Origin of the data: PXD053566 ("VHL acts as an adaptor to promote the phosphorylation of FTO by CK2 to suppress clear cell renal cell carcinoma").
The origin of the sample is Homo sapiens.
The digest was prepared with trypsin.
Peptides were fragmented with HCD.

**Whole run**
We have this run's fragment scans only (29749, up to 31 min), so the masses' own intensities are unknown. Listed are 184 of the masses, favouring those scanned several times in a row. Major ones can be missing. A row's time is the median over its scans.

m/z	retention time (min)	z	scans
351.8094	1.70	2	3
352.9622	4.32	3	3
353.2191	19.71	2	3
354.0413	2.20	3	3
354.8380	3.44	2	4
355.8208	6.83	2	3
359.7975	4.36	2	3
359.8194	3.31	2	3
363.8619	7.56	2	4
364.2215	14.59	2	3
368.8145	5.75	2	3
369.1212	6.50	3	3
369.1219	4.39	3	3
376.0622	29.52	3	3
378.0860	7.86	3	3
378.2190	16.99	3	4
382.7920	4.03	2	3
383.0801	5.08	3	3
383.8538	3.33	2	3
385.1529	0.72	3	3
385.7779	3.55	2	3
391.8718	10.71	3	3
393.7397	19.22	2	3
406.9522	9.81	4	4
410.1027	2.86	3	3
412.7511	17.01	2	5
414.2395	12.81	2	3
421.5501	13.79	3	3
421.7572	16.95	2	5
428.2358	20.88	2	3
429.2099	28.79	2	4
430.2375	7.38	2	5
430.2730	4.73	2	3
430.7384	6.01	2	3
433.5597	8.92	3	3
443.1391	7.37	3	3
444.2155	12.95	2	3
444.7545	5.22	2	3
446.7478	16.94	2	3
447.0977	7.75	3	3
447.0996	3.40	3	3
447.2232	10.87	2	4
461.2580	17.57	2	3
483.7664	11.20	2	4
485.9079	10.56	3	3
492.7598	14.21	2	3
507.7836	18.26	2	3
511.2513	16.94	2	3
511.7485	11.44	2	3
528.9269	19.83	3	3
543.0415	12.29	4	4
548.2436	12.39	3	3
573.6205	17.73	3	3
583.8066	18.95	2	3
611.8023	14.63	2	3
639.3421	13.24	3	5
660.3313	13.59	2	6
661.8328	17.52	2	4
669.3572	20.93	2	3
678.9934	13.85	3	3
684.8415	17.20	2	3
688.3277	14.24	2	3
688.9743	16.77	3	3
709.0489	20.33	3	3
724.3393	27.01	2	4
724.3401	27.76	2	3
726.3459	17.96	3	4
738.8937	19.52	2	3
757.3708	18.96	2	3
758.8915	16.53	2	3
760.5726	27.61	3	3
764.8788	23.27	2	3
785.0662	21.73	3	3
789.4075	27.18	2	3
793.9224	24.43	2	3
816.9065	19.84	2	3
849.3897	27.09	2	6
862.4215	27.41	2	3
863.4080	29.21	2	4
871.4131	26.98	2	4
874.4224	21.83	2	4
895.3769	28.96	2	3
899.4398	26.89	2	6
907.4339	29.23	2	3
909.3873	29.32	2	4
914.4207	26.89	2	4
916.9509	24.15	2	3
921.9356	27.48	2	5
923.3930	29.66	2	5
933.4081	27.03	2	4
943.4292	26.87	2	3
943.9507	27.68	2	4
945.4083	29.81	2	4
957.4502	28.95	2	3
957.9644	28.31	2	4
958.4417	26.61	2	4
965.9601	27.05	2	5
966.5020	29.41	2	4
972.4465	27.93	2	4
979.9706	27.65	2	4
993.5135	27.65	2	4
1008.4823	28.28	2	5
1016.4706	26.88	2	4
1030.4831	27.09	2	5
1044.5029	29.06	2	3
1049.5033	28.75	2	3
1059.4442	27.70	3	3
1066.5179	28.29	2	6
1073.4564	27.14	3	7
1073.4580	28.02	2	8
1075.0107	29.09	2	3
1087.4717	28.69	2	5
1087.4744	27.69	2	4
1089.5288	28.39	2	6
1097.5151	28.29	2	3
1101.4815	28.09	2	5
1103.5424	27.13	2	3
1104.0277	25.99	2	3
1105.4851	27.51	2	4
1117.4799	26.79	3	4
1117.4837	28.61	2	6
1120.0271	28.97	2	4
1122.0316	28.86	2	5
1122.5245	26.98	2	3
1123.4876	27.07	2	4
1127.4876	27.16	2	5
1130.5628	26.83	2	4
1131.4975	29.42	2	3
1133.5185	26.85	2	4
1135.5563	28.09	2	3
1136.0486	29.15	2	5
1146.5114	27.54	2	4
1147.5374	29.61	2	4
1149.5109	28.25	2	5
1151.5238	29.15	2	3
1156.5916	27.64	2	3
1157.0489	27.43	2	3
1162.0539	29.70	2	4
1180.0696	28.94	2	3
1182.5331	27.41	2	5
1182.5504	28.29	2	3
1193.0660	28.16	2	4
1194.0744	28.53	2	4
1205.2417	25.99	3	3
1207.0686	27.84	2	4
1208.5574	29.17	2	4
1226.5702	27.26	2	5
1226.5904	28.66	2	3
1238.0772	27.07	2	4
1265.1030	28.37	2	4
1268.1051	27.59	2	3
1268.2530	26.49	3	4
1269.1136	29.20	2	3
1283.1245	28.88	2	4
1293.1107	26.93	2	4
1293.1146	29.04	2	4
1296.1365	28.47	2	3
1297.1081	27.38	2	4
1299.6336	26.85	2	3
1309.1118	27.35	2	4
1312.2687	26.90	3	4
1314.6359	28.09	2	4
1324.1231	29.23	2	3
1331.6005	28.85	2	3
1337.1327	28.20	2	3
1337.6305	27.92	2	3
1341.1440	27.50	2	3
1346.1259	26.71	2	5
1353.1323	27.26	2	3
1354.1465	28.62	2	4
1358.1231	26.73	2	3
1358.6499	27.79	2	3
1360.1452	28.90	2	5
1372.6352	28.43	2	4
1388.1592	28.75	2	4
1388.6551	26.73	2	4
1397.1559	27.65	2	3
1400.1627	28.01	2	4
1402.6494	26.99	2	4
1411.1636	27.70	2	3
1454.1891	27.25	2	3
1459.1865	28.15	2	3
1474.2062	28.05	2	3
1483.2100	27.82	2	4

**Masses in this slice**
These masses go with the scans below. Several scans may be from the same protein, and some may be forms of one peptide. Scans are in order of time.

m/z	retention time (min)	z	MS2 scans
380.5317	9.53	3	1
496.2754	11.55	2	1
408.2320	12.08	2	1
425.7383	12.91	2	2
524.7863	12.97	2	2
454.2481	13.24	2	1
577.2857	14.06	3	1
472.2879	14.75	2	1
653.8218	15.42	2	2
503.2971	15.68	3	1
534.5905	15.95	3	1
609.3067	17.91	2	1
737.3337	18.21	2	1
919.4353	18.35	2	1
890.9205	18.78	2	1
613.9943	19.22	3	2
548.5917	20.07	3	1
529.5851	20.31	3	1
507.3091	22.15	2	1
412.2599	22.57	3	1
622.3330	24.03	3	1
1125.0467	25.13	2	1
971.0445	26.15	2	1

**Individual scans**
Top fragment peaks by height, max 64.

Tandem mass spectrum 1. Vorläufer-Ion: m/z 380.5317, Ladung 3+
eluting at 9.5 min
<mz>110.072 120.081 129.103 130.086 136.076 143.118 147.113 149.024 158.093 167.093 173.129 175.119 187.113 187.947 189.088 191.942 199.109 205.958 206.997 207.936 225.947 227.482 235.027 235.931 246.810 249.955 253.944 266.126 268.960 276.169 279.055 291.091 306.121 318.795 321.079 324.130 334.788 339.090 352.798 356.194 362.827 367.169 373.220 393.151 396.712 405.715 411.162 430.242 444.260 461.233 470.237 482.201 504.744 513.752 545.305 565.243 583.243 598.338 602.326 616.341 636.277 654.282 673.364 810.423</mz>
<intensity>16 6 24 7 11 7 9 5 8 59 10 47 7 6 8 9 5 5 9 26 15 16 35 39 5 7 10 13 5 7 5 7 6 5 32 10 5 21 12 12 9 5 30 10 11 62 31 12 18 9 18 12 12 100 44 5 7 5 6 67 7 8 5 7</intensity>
What each peak is: 110.072 (immonium H); 158.093 (y(1)-NH3); 173.129 (a(2)); 175.119 (y(1)); 187.113 (y(3)^2); 199.109 (int. PT); 266.126 (int. H(+57.02)A); 276.169 (y(2)); 306.121 (int. EH(+57.02)-H2O); 324.130 (int. EH(+57.02)); 356.194 (y(3)-NH3); 373.220 (y(3)); 393.151 (int. SEH(+57.02)-H2O); 396.712 (y(7)-H2O^2); 405.715 (y(7)^2); 411.162 (int. SEH(+57.02)); 444.260 (y(4)); 461.233 (y(8)-H2O^2); 470.237 (y(8)^2); 482.201 (int. SEH(+57.02)A); 504.744 (y(9)-H2O^2); 513.752 (y(9)^2); 545.305 (y(5)); 598.338 (y(6)-H2O); 616.341 (y(6)); 810.423 (y(7))
Candidate: LSEH(+57.02)ATAPTR, probability 0.75

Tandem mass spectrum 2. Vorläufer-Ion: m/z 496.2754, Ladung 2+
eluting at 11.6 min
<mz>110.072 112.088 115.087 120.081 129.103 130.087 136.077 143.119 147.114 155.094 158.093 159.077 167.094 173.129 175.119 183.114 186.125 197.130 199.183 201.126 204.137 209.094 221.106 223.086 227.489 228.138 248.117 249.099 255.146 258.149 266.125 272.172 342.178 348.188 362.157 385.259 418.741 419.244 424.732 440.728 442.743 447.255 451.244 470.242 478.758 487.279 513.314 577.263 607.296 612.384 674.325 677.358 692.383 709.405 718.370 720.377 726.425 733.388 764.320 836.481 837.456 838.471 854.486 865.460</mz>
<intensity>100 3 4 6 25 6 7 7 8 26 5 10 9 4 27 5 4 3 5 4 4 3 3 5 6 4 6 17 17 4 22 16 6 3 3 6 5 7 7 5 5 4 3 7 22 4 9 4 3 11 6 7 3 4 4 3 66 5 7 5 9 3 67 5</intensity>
What each peak is: 110.072 (immonium H); 112.088 (immonium R-NH3); 158.093 (y(1)-NH3); 175.119 (y(1)); 248.117 (b(2)-H2O); 249.099 (b(2)-NH3); 255.146 (y(2)-NH3); 266.125 (b(2)); 272.172 (y(2)); 342.178 (int. QNV); 362.157 (b(3)-H2O); 385.259 (y(3)); 513.314 (y(4)); 607.296 (b(5)); 612.384 (y(5)); 692.383 (a(6)); 709.405 (y(6)-NH3); 720.377 (b(6)); 726.425 (y(6)); 837.456 (y(7)-NH3); 854.486 (y(7))
Candidate: HQNVQLPR, probability 0.99

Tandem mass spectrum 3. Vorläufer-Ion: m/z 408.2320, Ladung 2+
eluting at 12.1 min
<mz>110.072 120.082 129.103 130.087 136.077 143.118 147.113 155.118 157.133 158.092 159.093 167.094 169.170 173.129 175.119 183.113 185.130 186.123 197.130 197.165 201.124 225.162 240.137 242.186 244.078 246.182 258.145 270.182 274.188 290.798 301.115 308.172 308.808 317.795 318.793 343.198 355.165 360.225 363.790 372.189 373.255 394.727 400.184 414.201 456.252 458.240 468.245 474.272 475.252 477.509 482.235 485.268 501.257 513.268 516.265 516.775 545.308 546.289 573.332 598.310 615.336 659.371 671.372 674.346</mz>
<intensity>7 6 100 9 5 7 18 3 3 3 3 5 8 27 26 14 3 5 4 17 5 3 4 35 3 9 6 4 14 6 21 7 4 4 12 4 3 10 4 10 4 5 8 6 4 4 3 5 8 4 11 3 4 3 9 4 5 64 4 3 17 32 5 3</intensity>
What each peak is: 129.103 (a(1)); 130.087 (y(1)-NH3); 147.113 (y(1)); 157.133 (int. IA-CO); 185.130 (int. IA); 242.186 (a(2)); 246.182 (y(2)); 270.182 (b(2)); 301.115 (int. ADN); 343.198 (y(3)-NH3); 360.225 (y(3)); 400.184 (int. ADNV); 414.201 (int. IADN); 456.252 (b(4)); 475.252 (y(4)); 546.289 (y(5)); 659.371 (y(6))
Candidate: (+57.02)-VIADNVK, probability 0.85

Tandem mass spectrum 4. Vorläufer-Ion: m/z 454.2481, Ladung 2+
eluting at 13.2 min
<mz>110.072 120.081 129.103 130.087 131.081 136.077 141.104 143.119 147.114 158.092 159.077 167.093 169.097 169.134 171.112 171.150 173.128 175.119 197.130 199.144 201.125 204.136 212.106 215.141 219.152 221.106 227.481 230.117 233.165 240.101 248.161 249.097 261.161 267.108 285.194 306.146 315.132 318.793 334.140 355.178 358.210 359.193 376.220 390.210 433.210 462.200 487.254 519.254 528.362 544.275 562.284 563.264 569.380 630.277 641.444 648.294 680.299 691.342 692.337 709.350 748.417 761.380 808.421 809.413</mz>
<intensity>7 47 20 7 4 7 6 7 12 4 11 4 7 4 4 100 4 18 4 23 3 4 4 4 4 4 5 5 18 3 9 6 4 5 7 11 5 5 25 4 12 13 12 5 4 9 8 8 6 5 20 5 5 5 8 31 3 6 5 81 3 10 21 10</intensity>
What each peak is: 120.081 (immonium F); 129.103 (y(1)-H2O); 130.087 (y(1)-NH3); 147.114 (y(1)); 171.150 (a(2)); 199.144 (b(2)); 248.161 (y(2)); 306.146 (int. FE(+57.02)-CO); 315.132 (int. E(+57.02)Q); 334.140 (int. FE(+57.02)); 355.178 (y(5)^2); 358.210 (y(3)-H2O); 359.193 (y(3)-NH3); 376.220 (y(3)); 433.210 (int. VFE(+57.02)); 462.200 (int. FE(+57.02)Q); 544.275 (y(4)-H2O); 562.284 (y(4)); 691.342 (y(5)-H2O); 709.350 (y(5)); 761.380 (b(6)); 808.421 (y(6))
Candidate: VVFE(+57.02)QTK, probability 0.90

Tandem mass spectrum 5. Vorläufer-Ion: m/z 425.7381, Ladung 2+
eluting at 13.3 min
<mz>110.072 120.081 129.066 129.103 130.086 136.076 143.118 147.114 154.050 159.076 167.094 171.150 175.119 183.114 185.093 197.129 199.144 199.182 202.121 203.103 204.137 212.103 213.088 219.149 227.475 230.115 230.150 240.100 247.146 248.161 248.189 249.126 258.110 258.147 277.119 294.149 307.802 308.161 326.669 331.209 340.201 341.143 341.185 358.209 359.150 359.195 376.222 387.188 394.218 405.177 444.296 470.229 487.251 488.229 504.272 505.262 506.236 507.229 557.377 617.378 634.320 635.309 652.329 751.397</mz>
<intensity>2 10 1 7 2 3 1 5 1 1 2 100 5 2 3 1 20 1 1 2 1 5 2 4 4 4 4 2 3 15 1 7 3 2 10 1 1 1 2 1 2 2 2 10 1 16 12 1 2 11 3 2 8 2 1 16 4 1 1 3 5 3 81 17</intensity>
Relative to scan 4, this peptide measures about 57.02 Da lighter. The peaks in common include scan 4's b(2), y(1), y(2) and y(3). Moved by the same mass, divided by the ion's charge: scan 4's y(4) to 505.262, y(5) to 652.329, y(5)^2 to 326.669, y(6) to 751.397.
What each peak is: 120.081 (immonium F); 129.103 (y(1)-H2O); 130.086 (y(1)-NH3); 147.114 (y(1)); 171.150 (a(2)); 199.144 (b(2)); 202.121 (int. QT-CO); 212.103 (int. QT-H2O); 219.149 (int. VF-CO); 230.115 (int. QT); 230.150 (y(2)-H2O); 240.100 (int. EQ-H2O); 247.146 (int. VF); 248.161 (y(2)); 258.110 (int. EQ); 277.119 (int. FE); 326.669 (y(5)^2); 358.209 (y(3)-H2O); 359.195 (y(3)-NH3); 376.222 (y(3)); 405.177 (int. FEQ); 487.251 (y(4)-H2O); 505.262 (y(4)); 634.320 (y(5)-H2O); 635.309 (y(5)-NH3); 652.329 (y(5)); 751.397 (y(6))
Candidate: VVFEQTK, probability 0.99

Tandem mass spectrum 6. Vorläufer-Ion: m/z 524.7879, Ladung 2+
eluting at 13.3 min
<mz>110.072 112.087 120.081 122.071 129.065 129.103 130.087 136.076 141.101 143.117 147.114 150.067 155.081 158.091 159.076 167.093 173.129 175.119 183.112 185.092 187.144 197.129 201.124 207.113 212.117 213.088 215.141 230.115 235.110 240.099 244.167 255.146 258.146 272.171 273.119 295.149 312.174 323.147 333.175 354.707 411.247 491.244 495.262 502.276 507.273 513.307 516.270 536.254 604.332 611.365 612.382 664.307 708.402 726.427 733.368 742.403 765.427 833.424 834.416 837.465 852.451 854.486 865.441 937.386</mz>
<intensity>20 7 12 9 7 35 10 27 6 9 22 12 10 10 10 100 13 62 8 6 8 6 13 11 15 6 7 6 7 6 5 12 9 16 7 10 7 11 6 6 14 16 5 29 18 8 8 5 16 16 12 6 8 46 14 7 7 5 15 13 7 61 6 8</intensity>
Relative to scan 2, the neutral mass is about 57.03 Da heavier. Shared peaks include scan 2's y(1), y(2), y(4), y(5), y(6) and y(7). Moved by the same mass: that scan's b(2) to 323.147, b(5) to 664.307.
What each peak is: 110.072 (immonium H); 112.087 (immonium R-NH3); 158.091 (y(1)-NH3); 167.093 (a(1)); 175.119 (y(1)); 255.146 (y(2)-NH3); 272.171 (y(2)); 295.149 (a(2)); 323.147 (b(2)); 513.307 (y(4)); 516.270 (prec-NH3^2); 536.254 (b(4)); 612.382 (y(5)); 664.307 (b(5)); 726.427 (y(6)); 837.465 (y(7)-NH3); 854.486 (y(7))
Candidate: (+57.02)-HQNVQLPR, probability 0.60; else H(+57.02)QNVQLPR, probability 0.30
Too few site-determining ions to place the modification firmly.

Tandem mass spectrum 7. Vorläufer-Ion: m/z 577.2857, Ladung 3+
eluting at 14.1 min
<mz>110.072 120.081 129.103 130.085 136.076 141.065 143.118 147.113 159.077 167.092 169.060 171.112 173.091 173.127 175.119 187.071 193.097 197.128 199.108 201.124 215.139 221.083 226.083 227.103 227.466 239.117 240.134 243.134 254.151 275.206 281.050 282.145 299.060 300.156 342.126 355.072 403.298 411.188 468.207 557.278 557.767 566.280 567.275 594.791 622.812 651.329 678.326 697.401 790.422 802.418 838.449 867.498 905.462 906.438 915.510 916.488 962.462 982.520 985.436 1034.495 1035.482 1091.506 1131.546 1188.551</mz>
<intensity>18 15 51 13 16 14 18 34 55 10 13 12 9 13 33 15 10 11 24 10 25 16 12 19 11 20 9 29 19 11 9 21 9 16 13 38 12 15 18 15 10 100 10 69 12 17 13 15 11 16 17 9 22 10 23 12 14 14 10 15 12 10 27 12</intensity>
What each peak is: 129.103 (y(1)-H2O); 130.085 (y(1)-NH3); 147.113 (y(1)); 159.077 (a(2)); 169.060 (b(2)-H2O); 187.071 (b(2)); 275.206 (y(2)); 282.145 (b(3)-H2O); 300.156 (b(3)); 342.126 (int. PED); 403.298 (y(3)); 468.207 (b(4)-H2O); 557.278 (y(9)-H2O^2); 557.767 (y(9)-NH3^2); 566.280 (y(9)^2); 622.812 (y(10)^2); 790.422 (y(6)); 905.462 (y(7)); 1034.495 (y(8)); 1131.546 (y(9))
Candidate: EGLE(+57.02)LPEDEEEKKK, probability 0.50; else EGLELPED(+57.02)EEEKKK, probability 0.10; else EGLELPE(+57.02)DEEEKKK, probability 0.10
Too few site-determining ions to place the modification firmly.

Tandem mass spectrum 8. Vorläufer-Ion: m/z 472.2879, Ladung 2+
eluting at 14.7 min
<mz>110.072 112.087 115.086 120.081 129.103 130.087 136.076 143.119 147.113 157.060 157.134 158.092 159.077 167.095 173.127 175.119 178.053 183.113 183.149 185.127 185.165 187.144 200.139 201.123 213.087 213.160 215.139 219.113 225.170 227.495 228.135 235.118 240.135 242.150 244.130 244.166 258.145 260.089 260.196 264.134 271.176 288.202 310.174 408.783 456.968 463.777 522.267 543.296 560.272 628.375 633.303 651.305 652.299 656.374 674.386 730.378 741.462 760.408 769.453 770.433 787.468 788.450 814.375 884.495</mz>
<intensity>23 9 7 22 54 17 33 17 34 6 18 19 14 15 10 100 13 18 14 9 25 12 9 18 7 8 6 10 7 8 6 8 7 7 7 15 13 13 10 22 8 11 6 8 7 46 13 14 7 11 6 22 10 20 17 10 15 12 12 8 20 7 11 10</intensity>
What each peak is: 112.087 (immonium R-NH3); 158.092 (y(1)-NH3); 175.119 (y(1)); 271.176 (y(2)-NH3); 288.202 (y(2)); 463.777 (prec-NH3^2); 543.296 (b(4)); 628.375 (a(5)); 656.374 (b(5)); 674.386 (y(5)); 741.462 (a(6)); 769.453 (b(6)); 770.433 (y(6)-NH3); 787.468 (y(6))
Candidate: RLSE(+57.02)LLR, probability 0.70

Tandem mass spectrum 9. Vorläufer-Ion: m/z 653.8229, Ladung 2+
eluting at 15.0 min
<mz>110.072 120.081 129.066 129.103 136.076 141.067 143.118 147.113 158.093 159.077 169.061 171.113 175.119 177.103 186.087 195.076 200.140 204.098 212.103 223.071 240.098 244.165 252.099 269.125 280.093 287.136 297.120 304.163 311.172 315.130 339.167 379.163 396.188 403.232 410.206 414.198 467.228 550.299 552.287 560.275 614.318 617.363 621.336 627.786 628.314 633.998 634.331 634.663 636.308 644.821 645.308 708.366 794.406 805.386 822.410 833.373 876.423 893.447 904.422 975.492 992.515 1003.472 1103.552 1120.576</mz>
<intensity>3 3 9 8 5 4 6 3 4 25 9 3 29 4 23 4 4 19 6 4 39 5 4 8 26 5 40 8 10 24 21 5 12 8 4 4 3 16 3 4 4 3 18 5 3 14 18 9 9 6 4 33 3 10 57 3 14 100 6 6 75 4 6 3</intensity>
What each peak is: 120.081 (immonium F); 143.118 (int. VA-CO); 158.093 (y(1)-NH3); 159.077 (a(1)); 171.113 (int. VA); 175.119 (y(1)); 186.087 (int. AN); 287.136 (a(2)); 297.120 (b(2)-H2O); 304.163 (y(2)); 311.172 (y(5)^2); 315.130 (b(2)); 396.188 (b(3)-H2O); 403.232 (y(3)); 414.198 (b(3)); 467.228 (b(4)-H2O); 550.299 (y(4)); 621.336 (y(5)); 644.821 (prec-H2O^2); 645.308 (prec-NH3^2); 708.366 (y(6)); 805.386 (y(7)-NH3); 822.410 (y(7)); 876.423 (y(8)-NH3); 893.447 (y(8)); 904.422 (b(8)); 975.492 (y(9)-NH3); 992.515 (y(9)); 1103.552 (y(10)-NH3); 1120.576 (y(10))
Candidate: E(+57.02)QVANSAFVER, probability 0.80; else (+57.02)-EQVANSAFVER, probability 0.10
Too few site-determining ions to place the modification firmly.

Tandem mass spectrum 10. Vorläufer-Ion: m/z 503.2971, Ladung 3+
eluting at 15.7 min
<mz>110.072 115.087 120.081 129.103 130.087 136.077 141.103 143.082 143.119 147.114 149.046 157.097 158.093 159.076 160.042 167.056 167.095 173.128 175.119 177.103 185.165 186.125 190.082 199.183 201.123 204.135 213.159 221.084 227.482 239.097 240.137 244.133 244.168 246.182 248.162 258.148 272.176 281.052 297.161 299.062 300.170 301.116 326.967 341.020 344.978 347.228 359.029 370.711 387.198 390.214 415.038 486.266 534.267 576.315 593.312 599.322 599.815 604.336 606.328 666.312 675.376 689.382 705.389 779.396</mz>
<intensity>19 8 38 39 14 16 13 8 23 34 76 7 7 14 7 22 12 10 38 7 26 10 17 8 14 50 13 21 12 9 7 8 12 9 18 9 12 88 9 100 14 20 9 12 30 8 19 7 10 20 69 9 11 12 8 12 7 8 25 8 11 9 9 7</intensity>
What each peak is: none made
Candidate: unidentified

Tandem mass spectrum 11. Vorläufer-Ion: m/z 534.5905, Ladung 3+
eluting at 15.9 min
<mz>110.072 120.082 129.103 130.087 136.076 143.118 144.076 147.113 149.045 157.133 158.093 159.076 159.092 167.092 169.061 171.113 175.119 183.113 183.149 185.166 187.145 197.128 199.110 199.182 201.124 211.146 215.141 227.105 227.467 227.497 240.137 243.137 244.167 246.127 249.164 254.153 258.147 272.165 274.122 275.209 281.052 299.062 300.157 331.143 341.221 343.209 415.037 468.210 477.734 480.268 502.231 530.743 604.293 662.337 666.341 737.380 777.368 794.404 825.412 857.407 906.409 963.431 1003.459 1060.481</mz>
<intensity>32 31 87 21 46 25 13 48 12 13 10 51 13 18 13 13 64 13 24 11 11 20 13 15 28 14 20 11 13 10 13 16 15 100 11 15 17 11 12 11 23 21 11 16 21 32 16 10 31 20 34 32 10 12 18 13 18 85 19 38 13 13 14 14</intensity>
What each peak is: 129.103 (y(1)-H2O); 130.087 (y(1)-NH3); 147.113 (y(1)); 159.076 (a(2)); 169.061 (b(2)-H2O); 258.147 (y(4)-H2O^2); 272.165 (a(3)); 275.209 (y(2)); 300.157 (b(3)); 468.210 (b(4)-H2O); 502.231 (y(8)^2); 662.337 (y(5)); 777.368 (y(6)); 825.412 (b(7)); 906.409 (y(7)); 1003.459 (y(8))
Candidate: EGLE(+57.02)LPEDEEEKK, probability 0.70

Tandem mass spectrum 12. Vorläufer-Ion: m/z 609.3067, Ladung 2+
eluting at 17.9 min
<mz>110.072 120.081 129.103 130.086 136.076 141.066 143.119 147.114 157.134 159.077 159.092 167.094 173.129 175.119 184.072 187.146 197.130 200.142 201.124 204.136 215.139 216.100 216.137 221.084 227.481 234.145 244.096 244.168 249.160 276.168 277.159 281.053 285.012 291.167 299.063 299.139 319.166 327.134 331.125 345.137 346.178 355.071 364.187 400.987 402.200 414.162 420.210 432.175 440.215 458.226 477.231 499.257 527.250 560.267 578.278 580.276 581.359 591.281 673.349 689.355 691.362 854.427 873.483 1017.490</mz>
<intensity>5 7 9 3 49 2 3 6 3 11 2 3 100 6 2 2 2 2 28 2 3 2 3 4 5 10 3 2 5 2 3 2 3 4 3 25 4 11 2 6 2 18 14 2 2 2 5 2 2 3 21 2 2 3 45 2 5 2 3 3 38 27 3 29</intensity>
What each peak is: 129.103 (y(1)-H2O); 130.086 (y(1)-NH3); 136.076 (immonium Y); 141.066 (int. TG-H2O); 147.114 (y(1)); 159.077 (int. TG); 173.129 (a(2)); 187.146 (int. IT-CO); 197.130 (int. IT-H2O); 201.124 (b(2)); 215.139 (int. IT); 216.137 (y(2)-H2O); 234.145 (y(2)); 299.139 (int. YY-CO); 327.134 (int. YY); 331.125 (int. GE(+57.02)S); 364.187 (b(3)); 402.200 (y(3)-H2O); 420.210 (y(3)); 432.175 (int. TGE(+57.02)S); 458.226 (int. ITGE(+57.02)); 477.231 (y(4)); 499.257 (a(4)); 527.250 (b(4)); 560.267 (y(5)-H2O); 578.278 (y(5)); 673.349 (y(6)-H2O); 691.362 (y(6)); 854.427 (y(7)); 1017.490 (y(8))
Candidate: SIYYITGE(+57.02)SK, probability 0.75

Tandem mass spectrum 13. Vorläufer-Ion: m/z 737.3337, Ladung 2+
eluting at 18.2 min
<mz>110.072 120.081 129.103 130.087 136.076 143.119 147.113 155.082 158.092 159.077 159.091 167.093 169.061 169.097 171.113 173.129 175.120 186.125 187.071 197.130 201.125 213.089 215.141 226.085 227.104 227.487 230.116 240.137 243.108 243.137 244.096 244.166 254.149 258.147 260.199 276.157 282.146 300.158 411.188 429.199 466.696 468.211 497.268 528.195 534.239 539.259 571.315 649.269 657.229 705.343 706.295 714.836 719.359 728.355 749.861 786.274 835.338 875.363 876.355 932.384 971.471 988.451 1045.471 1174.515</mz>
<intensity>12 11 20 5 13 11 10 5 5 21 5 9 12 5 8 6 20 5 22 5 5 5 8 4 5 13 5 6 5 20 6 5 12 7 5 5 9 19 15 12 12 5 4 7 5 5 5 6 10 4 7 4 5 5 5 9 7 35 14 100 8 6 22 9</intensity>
What each peak is: 129.103 (y(1)-H2O); 130.087 (y(1)-NH3); 143.119 (int. GL-CO); 147.113 (y(1)); 159.077 (a(2)); 169.061 (b(2)-H2O); 171.113 (int. GL); 187.071 (b(2)); 215.141 (int. LE-CO); 243.137 (int. LE); 258.147 (y(2)-H2O); 276.157 (y(2)); 282.146 (b(3)-H2O); 300.158 (b(3)); 411.188 (b(4)-H2O); 429.199 (b(4)); 466.696 (y(7)^2); 528.195 (int. PE(+57.02)DE); 534.239 (y(4)); 649.269 (y(5)); 835.338 (y(6)); 932.384 (y(7)); 1045.471 (y(8)); 1174.515 (y(9))
Candidate: EGLELPE(+57.02)DEEEK, probability 0.35; else EGLELPED(+57.02)EEEK, probability 0.30
Too few site-determining ions to place the modification firmly.

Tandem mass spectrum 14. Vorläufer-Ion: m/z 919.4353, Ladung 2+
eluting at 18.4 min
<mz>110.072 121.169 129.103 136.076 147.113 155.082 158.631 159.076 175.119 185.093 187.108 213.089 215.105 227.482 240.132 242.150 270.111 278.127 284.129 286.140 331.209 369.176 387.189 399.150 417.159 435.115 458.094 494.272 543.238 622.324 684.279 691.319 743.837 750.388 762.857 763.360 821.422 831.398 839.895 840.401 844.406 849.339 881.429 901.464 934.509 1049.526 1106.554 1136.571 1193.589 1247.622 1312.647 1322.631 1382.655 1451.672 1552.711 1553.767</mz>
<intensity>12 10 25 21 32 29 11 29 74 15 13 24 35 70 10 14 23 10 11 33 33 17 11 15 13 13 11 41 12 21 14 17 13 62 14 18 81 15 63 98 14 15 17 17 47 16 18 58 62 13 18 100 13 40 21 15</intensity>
What each peak is: 136.076 (immonium Y); 175.119 (y(1)); 187.108 (a(2)); 215.105 (b(2)); 286.140 (b(3)); 331.209 (y(3)); 369.176 (b(4)-H2O); 387.189 (b(4)); 417.159 (int. DATE); 494.272 (y(4)); 622.324 (y(5)); 750.388 (y(6)); 821.422 (y(7)); 934.509 (y(8)); 1106.554 (y(9)); 1193.589 (y(10)); 1322.631 (y(11)); 1451.672 (y(12)); 1552.711 (y(13))
Candidate: VDATEESD(+57.02)LAQQYGVR, probability 0.50; else VDATEE(+57.02)SDLAQQYGVR, probability 0.20
Too few site-determining ions to place the modification firmly.

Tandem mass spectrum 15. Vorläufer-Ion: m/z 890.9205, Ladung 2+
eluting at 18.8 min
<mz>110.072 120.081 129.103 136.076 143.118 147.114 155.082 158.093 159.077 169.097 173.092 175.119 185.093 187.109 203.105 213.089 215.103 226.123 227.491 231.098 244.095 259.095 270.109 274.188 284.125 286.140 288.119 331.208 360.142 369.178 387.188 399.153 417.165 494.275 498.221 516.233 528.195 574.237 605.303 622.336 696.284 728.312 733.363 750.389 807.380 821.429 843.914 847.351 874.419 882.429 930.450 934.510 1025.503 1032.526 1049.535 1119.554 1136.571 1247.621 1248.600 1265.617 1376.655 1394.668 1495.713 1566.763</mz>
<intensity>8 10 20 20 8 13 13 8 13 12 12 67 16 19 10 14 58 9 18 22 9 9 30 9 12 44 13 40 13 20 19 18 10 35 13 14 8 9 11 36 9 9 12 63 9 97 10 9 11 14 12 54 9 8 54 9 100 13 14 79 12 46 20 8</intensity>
What each peak is: 136.076 (immonium Y); 155.082 (int. AT-H2O); 158.093 (y(1)-NH3); 173.092 (int. AT); 175.119 (y(1)); 187.109 (a(2)); 203.105 (int. TE-CO); 213.089 (int. TE-H2O); 215.103 (b(2)); 231.098 (int. TE); 259.095 (int. EE); 270.109 (int. DAT-H2O); 274.188 (y(2)); 286.140 (b(3)); 288.119 (int. DAT); 331.208 (y(3)); 360.142 (int. TEE); 369.178 (b(4)-H2O); 387.188 (b(4)); 417.165 (int. DATE); 494.275 (y(4)); 498.221 (b(5)-H2O); 516.233 (b(5)); 605.303 (y(5)-NH3); 622.336 (y(5)); 733.363 (y(6)-NH3); 750.389 (y(6)); 821.429 (y(7)); 934.510 (y(8)); 1032.526 (y(9)-NH3); 1049.535 (y(9)); 1119.554 (y(10)-NH3); 1136.571 (y(10)); 1247.621 (y(11)-H2O); 1248.600 (y(11)-NH3); 1265.617 (y(11)); 1376.655 (y(12)-H2O); 1394.668 (y(12)); 1495.713 (y(13)); 1566.763 (y(14))
Candidate: VDATEESDLAQQYGVR, probability 0.99

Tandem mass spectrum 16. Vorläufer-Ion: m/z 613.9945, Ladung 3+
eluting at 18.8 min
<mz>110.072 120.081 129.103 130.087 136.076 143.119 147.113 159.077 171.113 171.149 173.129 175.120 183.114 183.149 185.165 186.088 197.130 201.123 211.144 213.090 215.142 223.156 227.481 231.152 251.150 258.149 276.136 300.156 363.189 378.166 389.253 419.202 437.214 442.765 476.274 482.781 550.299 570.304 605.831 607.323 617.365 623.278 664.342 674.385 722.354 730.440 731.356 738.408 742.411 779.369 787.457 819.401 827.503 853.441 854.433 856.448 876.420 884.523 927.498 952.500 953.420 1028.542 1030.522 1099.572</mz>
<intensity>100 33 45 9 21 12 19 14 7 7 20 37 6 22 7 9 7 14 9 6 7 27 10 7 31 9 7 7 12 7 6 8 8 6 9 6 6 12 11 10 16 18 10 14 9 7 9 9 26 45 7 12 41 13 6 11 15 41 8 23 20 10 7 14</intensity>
What each peak is: 110.072 (immonium H); 175.120 (y(1)); 223.156 (a(2)); 251.150 (b(2)); 389.253 (y(3)); 419.202 (b(3)-H2O); 437.214 (b(3)); 482.781 (y(8)^2); 550.299 (b(4)); 617.365 (y(5)); 664.342 (b(5)); 730.440 (y(6)); 827.503 (y(7)); 876.420 (b(7))
Candidate: HLE(+57.02)INPDHPIVETLR, probability 0.85

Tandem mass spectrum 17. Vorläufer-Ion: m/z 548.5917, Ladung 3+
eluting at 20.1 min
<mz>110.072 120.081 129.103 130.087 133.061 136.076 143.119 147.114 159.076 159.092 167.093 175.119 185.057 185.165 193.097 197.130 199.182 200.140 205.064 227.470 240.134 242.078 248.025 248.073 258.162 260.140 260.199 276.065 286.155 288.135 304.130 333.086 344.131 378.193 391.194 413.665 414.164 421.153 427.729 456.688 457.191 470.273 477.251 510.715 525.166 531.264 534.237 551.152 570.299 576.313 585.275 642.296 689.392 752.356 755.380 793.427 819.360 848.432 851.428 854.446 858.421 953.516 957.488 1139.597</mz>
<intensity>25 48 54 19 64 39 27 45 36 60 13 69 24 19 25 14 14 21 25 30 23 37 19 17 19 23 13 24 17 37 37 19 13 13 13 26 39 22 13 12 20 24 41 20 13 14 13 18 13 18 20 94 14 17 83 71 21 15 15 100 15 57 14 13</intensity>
What each peak is: 110.072 (immonium H); 159.092 (immonium W); 175.119 (y(1)); 248.073 (a(2)); 276.065 (b(2)); 286.155 (y(2)-H2O); 333.086 (b(3)); 378.193 (y(6)^2); 391.194 (y(3)); 427.729 (y(7)^2); 570.299 (y(9)^2); 585.275 (y(4)); 642.296 (y(5)); 755.380 (y(6)); 854.446 (y(7)); 953.516 (y(8)); 1139.597 (y(9))
Candidate: DC(+57.02)GATWVVLGH(+57.02)SER, probability 0.70

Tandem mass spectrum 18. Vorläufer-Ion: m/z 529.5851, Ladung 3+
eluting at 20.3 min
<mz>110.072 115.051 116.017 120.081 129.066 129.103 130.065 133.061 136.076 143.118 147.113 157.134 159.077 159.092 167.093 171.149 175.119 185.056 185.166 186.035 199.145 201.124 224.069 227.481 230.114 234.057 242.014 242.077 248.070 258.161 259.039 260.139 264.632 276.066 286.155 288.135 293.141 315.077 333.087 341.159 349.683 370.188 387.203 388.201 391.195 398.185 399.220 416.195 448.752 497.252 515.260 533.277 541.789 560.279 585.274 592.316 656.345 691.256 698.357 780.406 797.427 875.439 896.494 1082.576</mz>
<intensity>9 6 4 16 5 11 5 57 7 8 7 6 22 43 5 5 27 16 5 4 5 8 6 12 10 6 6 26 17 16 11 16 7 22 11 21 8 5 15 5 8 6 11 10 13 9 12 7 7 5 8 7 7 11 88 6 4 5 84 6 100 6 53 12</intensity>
What each peak is: 110.072 (immonium H); 129.066 (int. GA); 159.092 (immonium W); 171.149 (int. VV-CO); 175.119 (y(1)); 199.145 (int. VV); 230.114 (int. GAT); 248.070 (a(2)); 260.139 (int. TW-CO); 264.632 (y(4)^2); 276.066 (b(2)); 286.155 (y(2)-H2O); 288.135 (int. TW); 293.141 (y(5)^2); 315.077 (b(3)-H2O); 333.087 (b(3)); 349.683 (y(6)^2); 387.203 (int. TWV); 391.195 (y(3)); 399.220 (y(7)^2); 416.195 (int. GATW); 448.752 (y(8)^2); 533.277 (y(9)-NH3^2); 541.789 (y(9)^2); 585.274 (y(5)); 592.316 (y(10)^2); 656.345 (y(12)^2); 691.256 (b(6)); 698.357 (y(6)); 780.406 (y(7)-NH3); 797.427 (y(7)); 896.494 (y(8)); 1082.576 (y(9))
Candidate: DC(+57.02)GATWVVLGHSER, probability 0.99

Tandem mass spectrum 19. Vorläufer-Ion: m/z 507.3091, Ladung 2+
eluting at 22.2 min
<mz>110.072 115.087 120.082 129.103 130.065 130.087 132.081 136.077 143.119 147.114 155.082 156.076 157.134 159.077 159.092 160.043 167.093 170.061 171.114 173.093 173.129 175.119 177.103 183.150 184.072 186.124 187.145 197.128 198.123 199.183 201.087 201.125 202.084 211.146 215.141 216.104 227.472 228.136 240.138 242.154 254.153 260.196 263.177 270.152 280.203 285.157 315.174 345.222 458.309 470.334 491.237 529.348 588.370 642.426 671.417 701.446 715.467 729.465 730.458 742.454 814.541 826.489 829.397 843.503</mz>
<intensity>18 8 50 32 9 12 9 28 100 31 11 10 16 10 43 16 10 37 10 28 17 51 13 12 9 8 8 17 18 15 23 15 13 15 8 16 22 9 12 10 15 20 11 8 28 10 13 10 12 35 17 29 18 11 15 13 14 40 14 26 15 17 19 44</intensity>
What each peak is: 143.119 (a(1)); 171.114 (b(1)); 175.119 (y(1)); 285.157 (b(2)); 345.222 (y(3)); 458.309 (y(4)); 529.348 (y(5)); 642.426 (y(6)); 729.465 (y(7)); 826.489 (y(8)-NH3); 843.503 (y(8))
Candidate: (+57.02)-LNSLAIGLR, probability 0.90

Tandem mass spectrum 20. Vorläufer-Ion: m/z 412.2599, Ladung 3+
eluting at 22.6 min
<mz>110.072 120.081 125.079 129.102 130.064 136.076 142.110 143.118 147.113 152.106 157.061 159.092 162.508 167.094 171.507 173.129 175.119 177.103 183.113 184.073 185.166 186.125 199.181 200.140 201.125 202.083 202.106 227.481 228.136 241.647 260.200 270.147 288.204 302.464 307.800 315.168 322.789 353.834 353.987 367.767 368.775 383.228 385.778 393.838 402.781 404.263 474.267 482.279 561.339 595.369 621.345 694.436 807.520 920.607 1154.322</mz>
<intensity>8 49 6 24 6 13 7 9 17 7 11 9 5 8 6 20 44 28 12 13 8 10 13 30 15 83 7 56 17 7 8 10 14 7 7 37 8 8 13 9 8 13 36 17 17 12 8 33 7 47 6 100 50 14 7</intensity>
What each peak is: 110.072 (immonium H); 173.129 (a(2)); 175.119 (y(1)); 183.113 (b(2)-H2O); 184.073 (int. SN-H2O); 200.140 (int. NL-CO); 201.125 (b(2)); 202.083 (int. SN); 228.136 (int. NL); 241.647 (y(3)^2); 288.204 (y(2)); 315.168 (b(3)); 404.263 (y(6)^2); 482.279 (y(3)); 561.339 (y(9)^2); 595.369 (y(4)); 694.436 (y(5)); 807.520 (y(6)); 920.607 (y(7))
Candidate: ISNLIVLH(+57.02)LR, probability 0.90

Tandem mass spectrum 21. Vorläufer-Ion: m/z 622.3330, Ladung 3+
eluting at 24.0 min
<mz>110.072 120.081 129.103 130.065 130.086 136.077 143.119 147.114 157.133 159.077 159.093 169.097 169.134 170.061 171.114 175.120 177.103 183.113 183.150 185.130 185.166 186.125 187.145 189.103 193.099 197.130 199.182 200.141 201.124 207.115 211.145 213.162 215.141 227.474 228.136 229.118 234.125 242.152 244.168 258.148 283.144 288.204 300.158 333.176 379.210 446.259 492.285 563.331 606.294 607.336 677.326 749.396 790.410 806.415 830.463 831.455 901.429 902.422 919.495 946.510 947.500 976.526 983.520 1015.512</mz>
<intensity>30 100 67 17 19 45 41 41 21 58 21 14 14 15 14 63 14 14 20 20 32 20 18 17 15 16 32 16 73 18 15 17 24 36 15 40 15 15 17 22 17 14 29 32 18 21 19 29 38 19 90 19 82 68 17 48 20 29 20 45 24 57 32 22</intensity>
What each peak is: 110.072 (immonium H); 129.103 (y(1)-H2O); 130.086 (y(1)-NH3); 143.119 (a(2)); 147.114 (y(1)); 171.114 (b(2)); 228.136 (int. GLG); 258.148 (y(2)-H2O); 300.158 (int. IGE); 333.176 (y(3)); 379.210 (b(4)); 446.259 (y(4)); 492.285 (b(5)); 563.331 (b(6)); 606.294 (y(5)); 677.326 (y(6)); 749.396 (b(7)); 790.410 (y(7)); 806.415 (b(8)); 919.495 (b(9)); 946.510 (y(9)); 976.526 (b(10))
Candidate: VAHALAE(+57.02)GLGVIAC(+57.02)IGEK, probability 0.90

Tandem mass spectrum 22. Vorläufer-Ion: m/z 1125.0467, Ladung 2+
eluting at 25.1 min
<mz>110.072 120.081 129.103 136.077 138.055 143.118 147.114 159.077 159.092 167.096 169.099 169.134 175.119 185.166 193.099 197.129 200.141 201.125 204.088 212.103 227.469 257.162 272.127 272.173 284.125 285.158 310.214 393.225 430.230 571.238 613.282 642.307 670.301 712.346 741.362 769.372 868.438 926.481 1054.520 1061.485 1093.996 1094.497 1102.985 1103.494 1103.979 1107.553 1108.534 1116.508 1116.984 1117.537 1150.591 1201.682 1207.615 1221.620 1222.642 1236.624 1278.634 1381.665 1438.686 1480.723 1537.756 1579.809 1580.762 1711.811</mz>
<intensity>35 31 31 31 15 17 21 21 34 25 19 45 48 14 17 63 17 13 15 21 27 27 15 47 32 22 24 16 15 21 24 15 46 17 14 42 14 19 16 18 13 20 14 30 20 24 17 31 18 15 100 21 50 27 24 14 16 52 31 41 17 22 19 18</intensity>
What each peak is: 120.081 (immonium F); 136.077 (immonium Y); 169.134 (a(2)); 175.119 (y(1)); 197.129 (b(2)); 393.225 (y(3)); 571.238 (int. PAD(+57.02)TE); 642.307 (a(6)); 670.301 (b(6)); 769.372 (b(7)); 868.438 (b(8)); 1150.591 (y(10)); 1221.620 (y(11)); 1381.665 (y(12)); 1480.723 (y(13)); 1579.809 (y(14))
Candidate: VPAD(+57.02)TEVVC(+57.02)APPTAYIDFAR, probability 0.20; else VPADTE(+57.02)VVC(+57.02)APPTAYIDFAR, probability 0.15
Too few site-determining ions to place the modification firmly.

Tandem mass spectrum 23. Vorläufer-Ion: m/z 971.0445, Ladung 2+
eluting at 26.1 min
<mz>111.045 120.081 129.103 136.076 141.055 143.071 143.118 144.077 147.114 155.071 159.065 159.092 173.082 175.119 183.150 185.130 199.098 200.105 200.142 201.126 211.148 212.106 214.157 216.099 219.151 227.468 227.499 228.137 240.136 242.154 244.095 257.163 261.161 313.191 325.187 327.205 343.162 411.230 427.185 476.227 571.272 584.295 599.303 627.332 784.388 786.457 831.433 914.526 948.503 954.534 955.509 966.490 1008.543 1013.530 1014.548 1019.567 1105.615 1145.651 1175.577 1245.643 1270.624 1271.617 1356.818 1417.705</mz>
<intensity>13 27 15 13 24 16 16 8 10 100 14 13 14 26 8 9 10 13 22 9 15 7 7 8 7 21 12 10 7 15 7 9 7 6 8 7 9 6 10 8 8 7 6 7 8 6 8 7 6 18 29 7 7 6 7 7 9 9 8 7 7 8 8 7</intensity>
What each peak is: none made
Candidate: none found

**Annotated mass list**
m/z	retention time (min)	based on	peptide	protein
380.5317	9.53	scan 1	LSEH(+57.02)ATAPTR (uncertain)	DUT, if the peptide is right
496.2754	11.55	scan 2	HQNVQLPR	PTBP1
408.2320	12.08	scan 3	(+57.02)-VIADNVK	TPI1
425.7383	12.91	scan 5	VVFEQTK	TPI1
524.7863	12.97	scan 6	(+57.02)-HQNVQLPR (site uncertain)	PTBP1
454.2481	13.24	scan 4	VVFE(+57.02)QTK	TPI1
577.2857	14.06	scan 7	EGLE(+57.02)LPEDEEEKKK (only a guess)	HSP90AB1 (or a close relative), if the peptide is right
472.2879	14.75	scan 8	RLSE(+57.02)LLR (uncertain)	HSP90AB1 (or a close relative), if the peptide is right
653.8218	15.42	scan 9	E(+57.02)QVANSAFVER (site uncertain)	HSP90AB1 (or a close relative)
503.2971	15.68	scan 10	unassigned	-
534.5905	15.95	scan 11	EGLE(+57.02)LPEDEEEKK (uncertain)	HSP90AB1 (or a close relative), if the peptide is right
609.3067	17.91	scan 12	SIYYITGE(+57.02)SK (uncertain)	HSP90AB1 (or a close relative), if the peptide is right
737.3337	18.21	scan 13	EGLELPE(+57.02)DEEEK (only a guess)	HSP90AB1 (or a close relative), if the peptide is right
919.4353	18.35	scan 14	VDATEESD(+57.02)LAQQYGVR (uncertain)	P4HB, if the peptide is right
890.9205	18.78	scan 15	VDATEESDLAQQYGVR	P4HB
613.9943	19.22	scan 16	HLE(+57.02)INPDHPIVETLR	HSP90AB1
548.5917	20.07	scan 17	DC(+57.02)GATWVVLGH(+57.02)SER (uncertain)	TPI1, if the peptide is right
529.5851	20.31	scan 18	DC(+57.02)GATWVVLGHSER	TPI1
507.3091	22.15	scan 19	(+57.02)-LNSLAIGLR	ALDH18A1
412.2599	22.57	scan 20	ISNLIVLH(+57.02)LR	MCM6
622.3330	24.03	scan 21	VAHALAE(+57.02)GLGVIAC(+57.02)IGEK	TPI1
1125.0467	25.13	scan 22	VPAD(+57.02)TEVVC(+57.02)APPTAYIDFAR (only a guess)	TPI1, if the peptide is right
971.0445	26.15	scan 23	unassigned	-

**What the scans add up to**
- Scans 3, 4, 5, 18 and 21: 4 peptides of Triosephosphate isomerase (TPI1, P60174). These scans cover residues 86-99, 114-131 and 143-156 of its 249 residues. Scans 17 and 22 may belong here too.
- Scans 9 and 16: 2 peptides of Heat shock protein HSP 90-beta (HSP90AB1, P08238). These scans cover residues 492-502 and 625-639 of its 724 residues. 1 of the peptides could also come from a close relative. Scans 7, 8, 11, 12 and 13 may belong here too.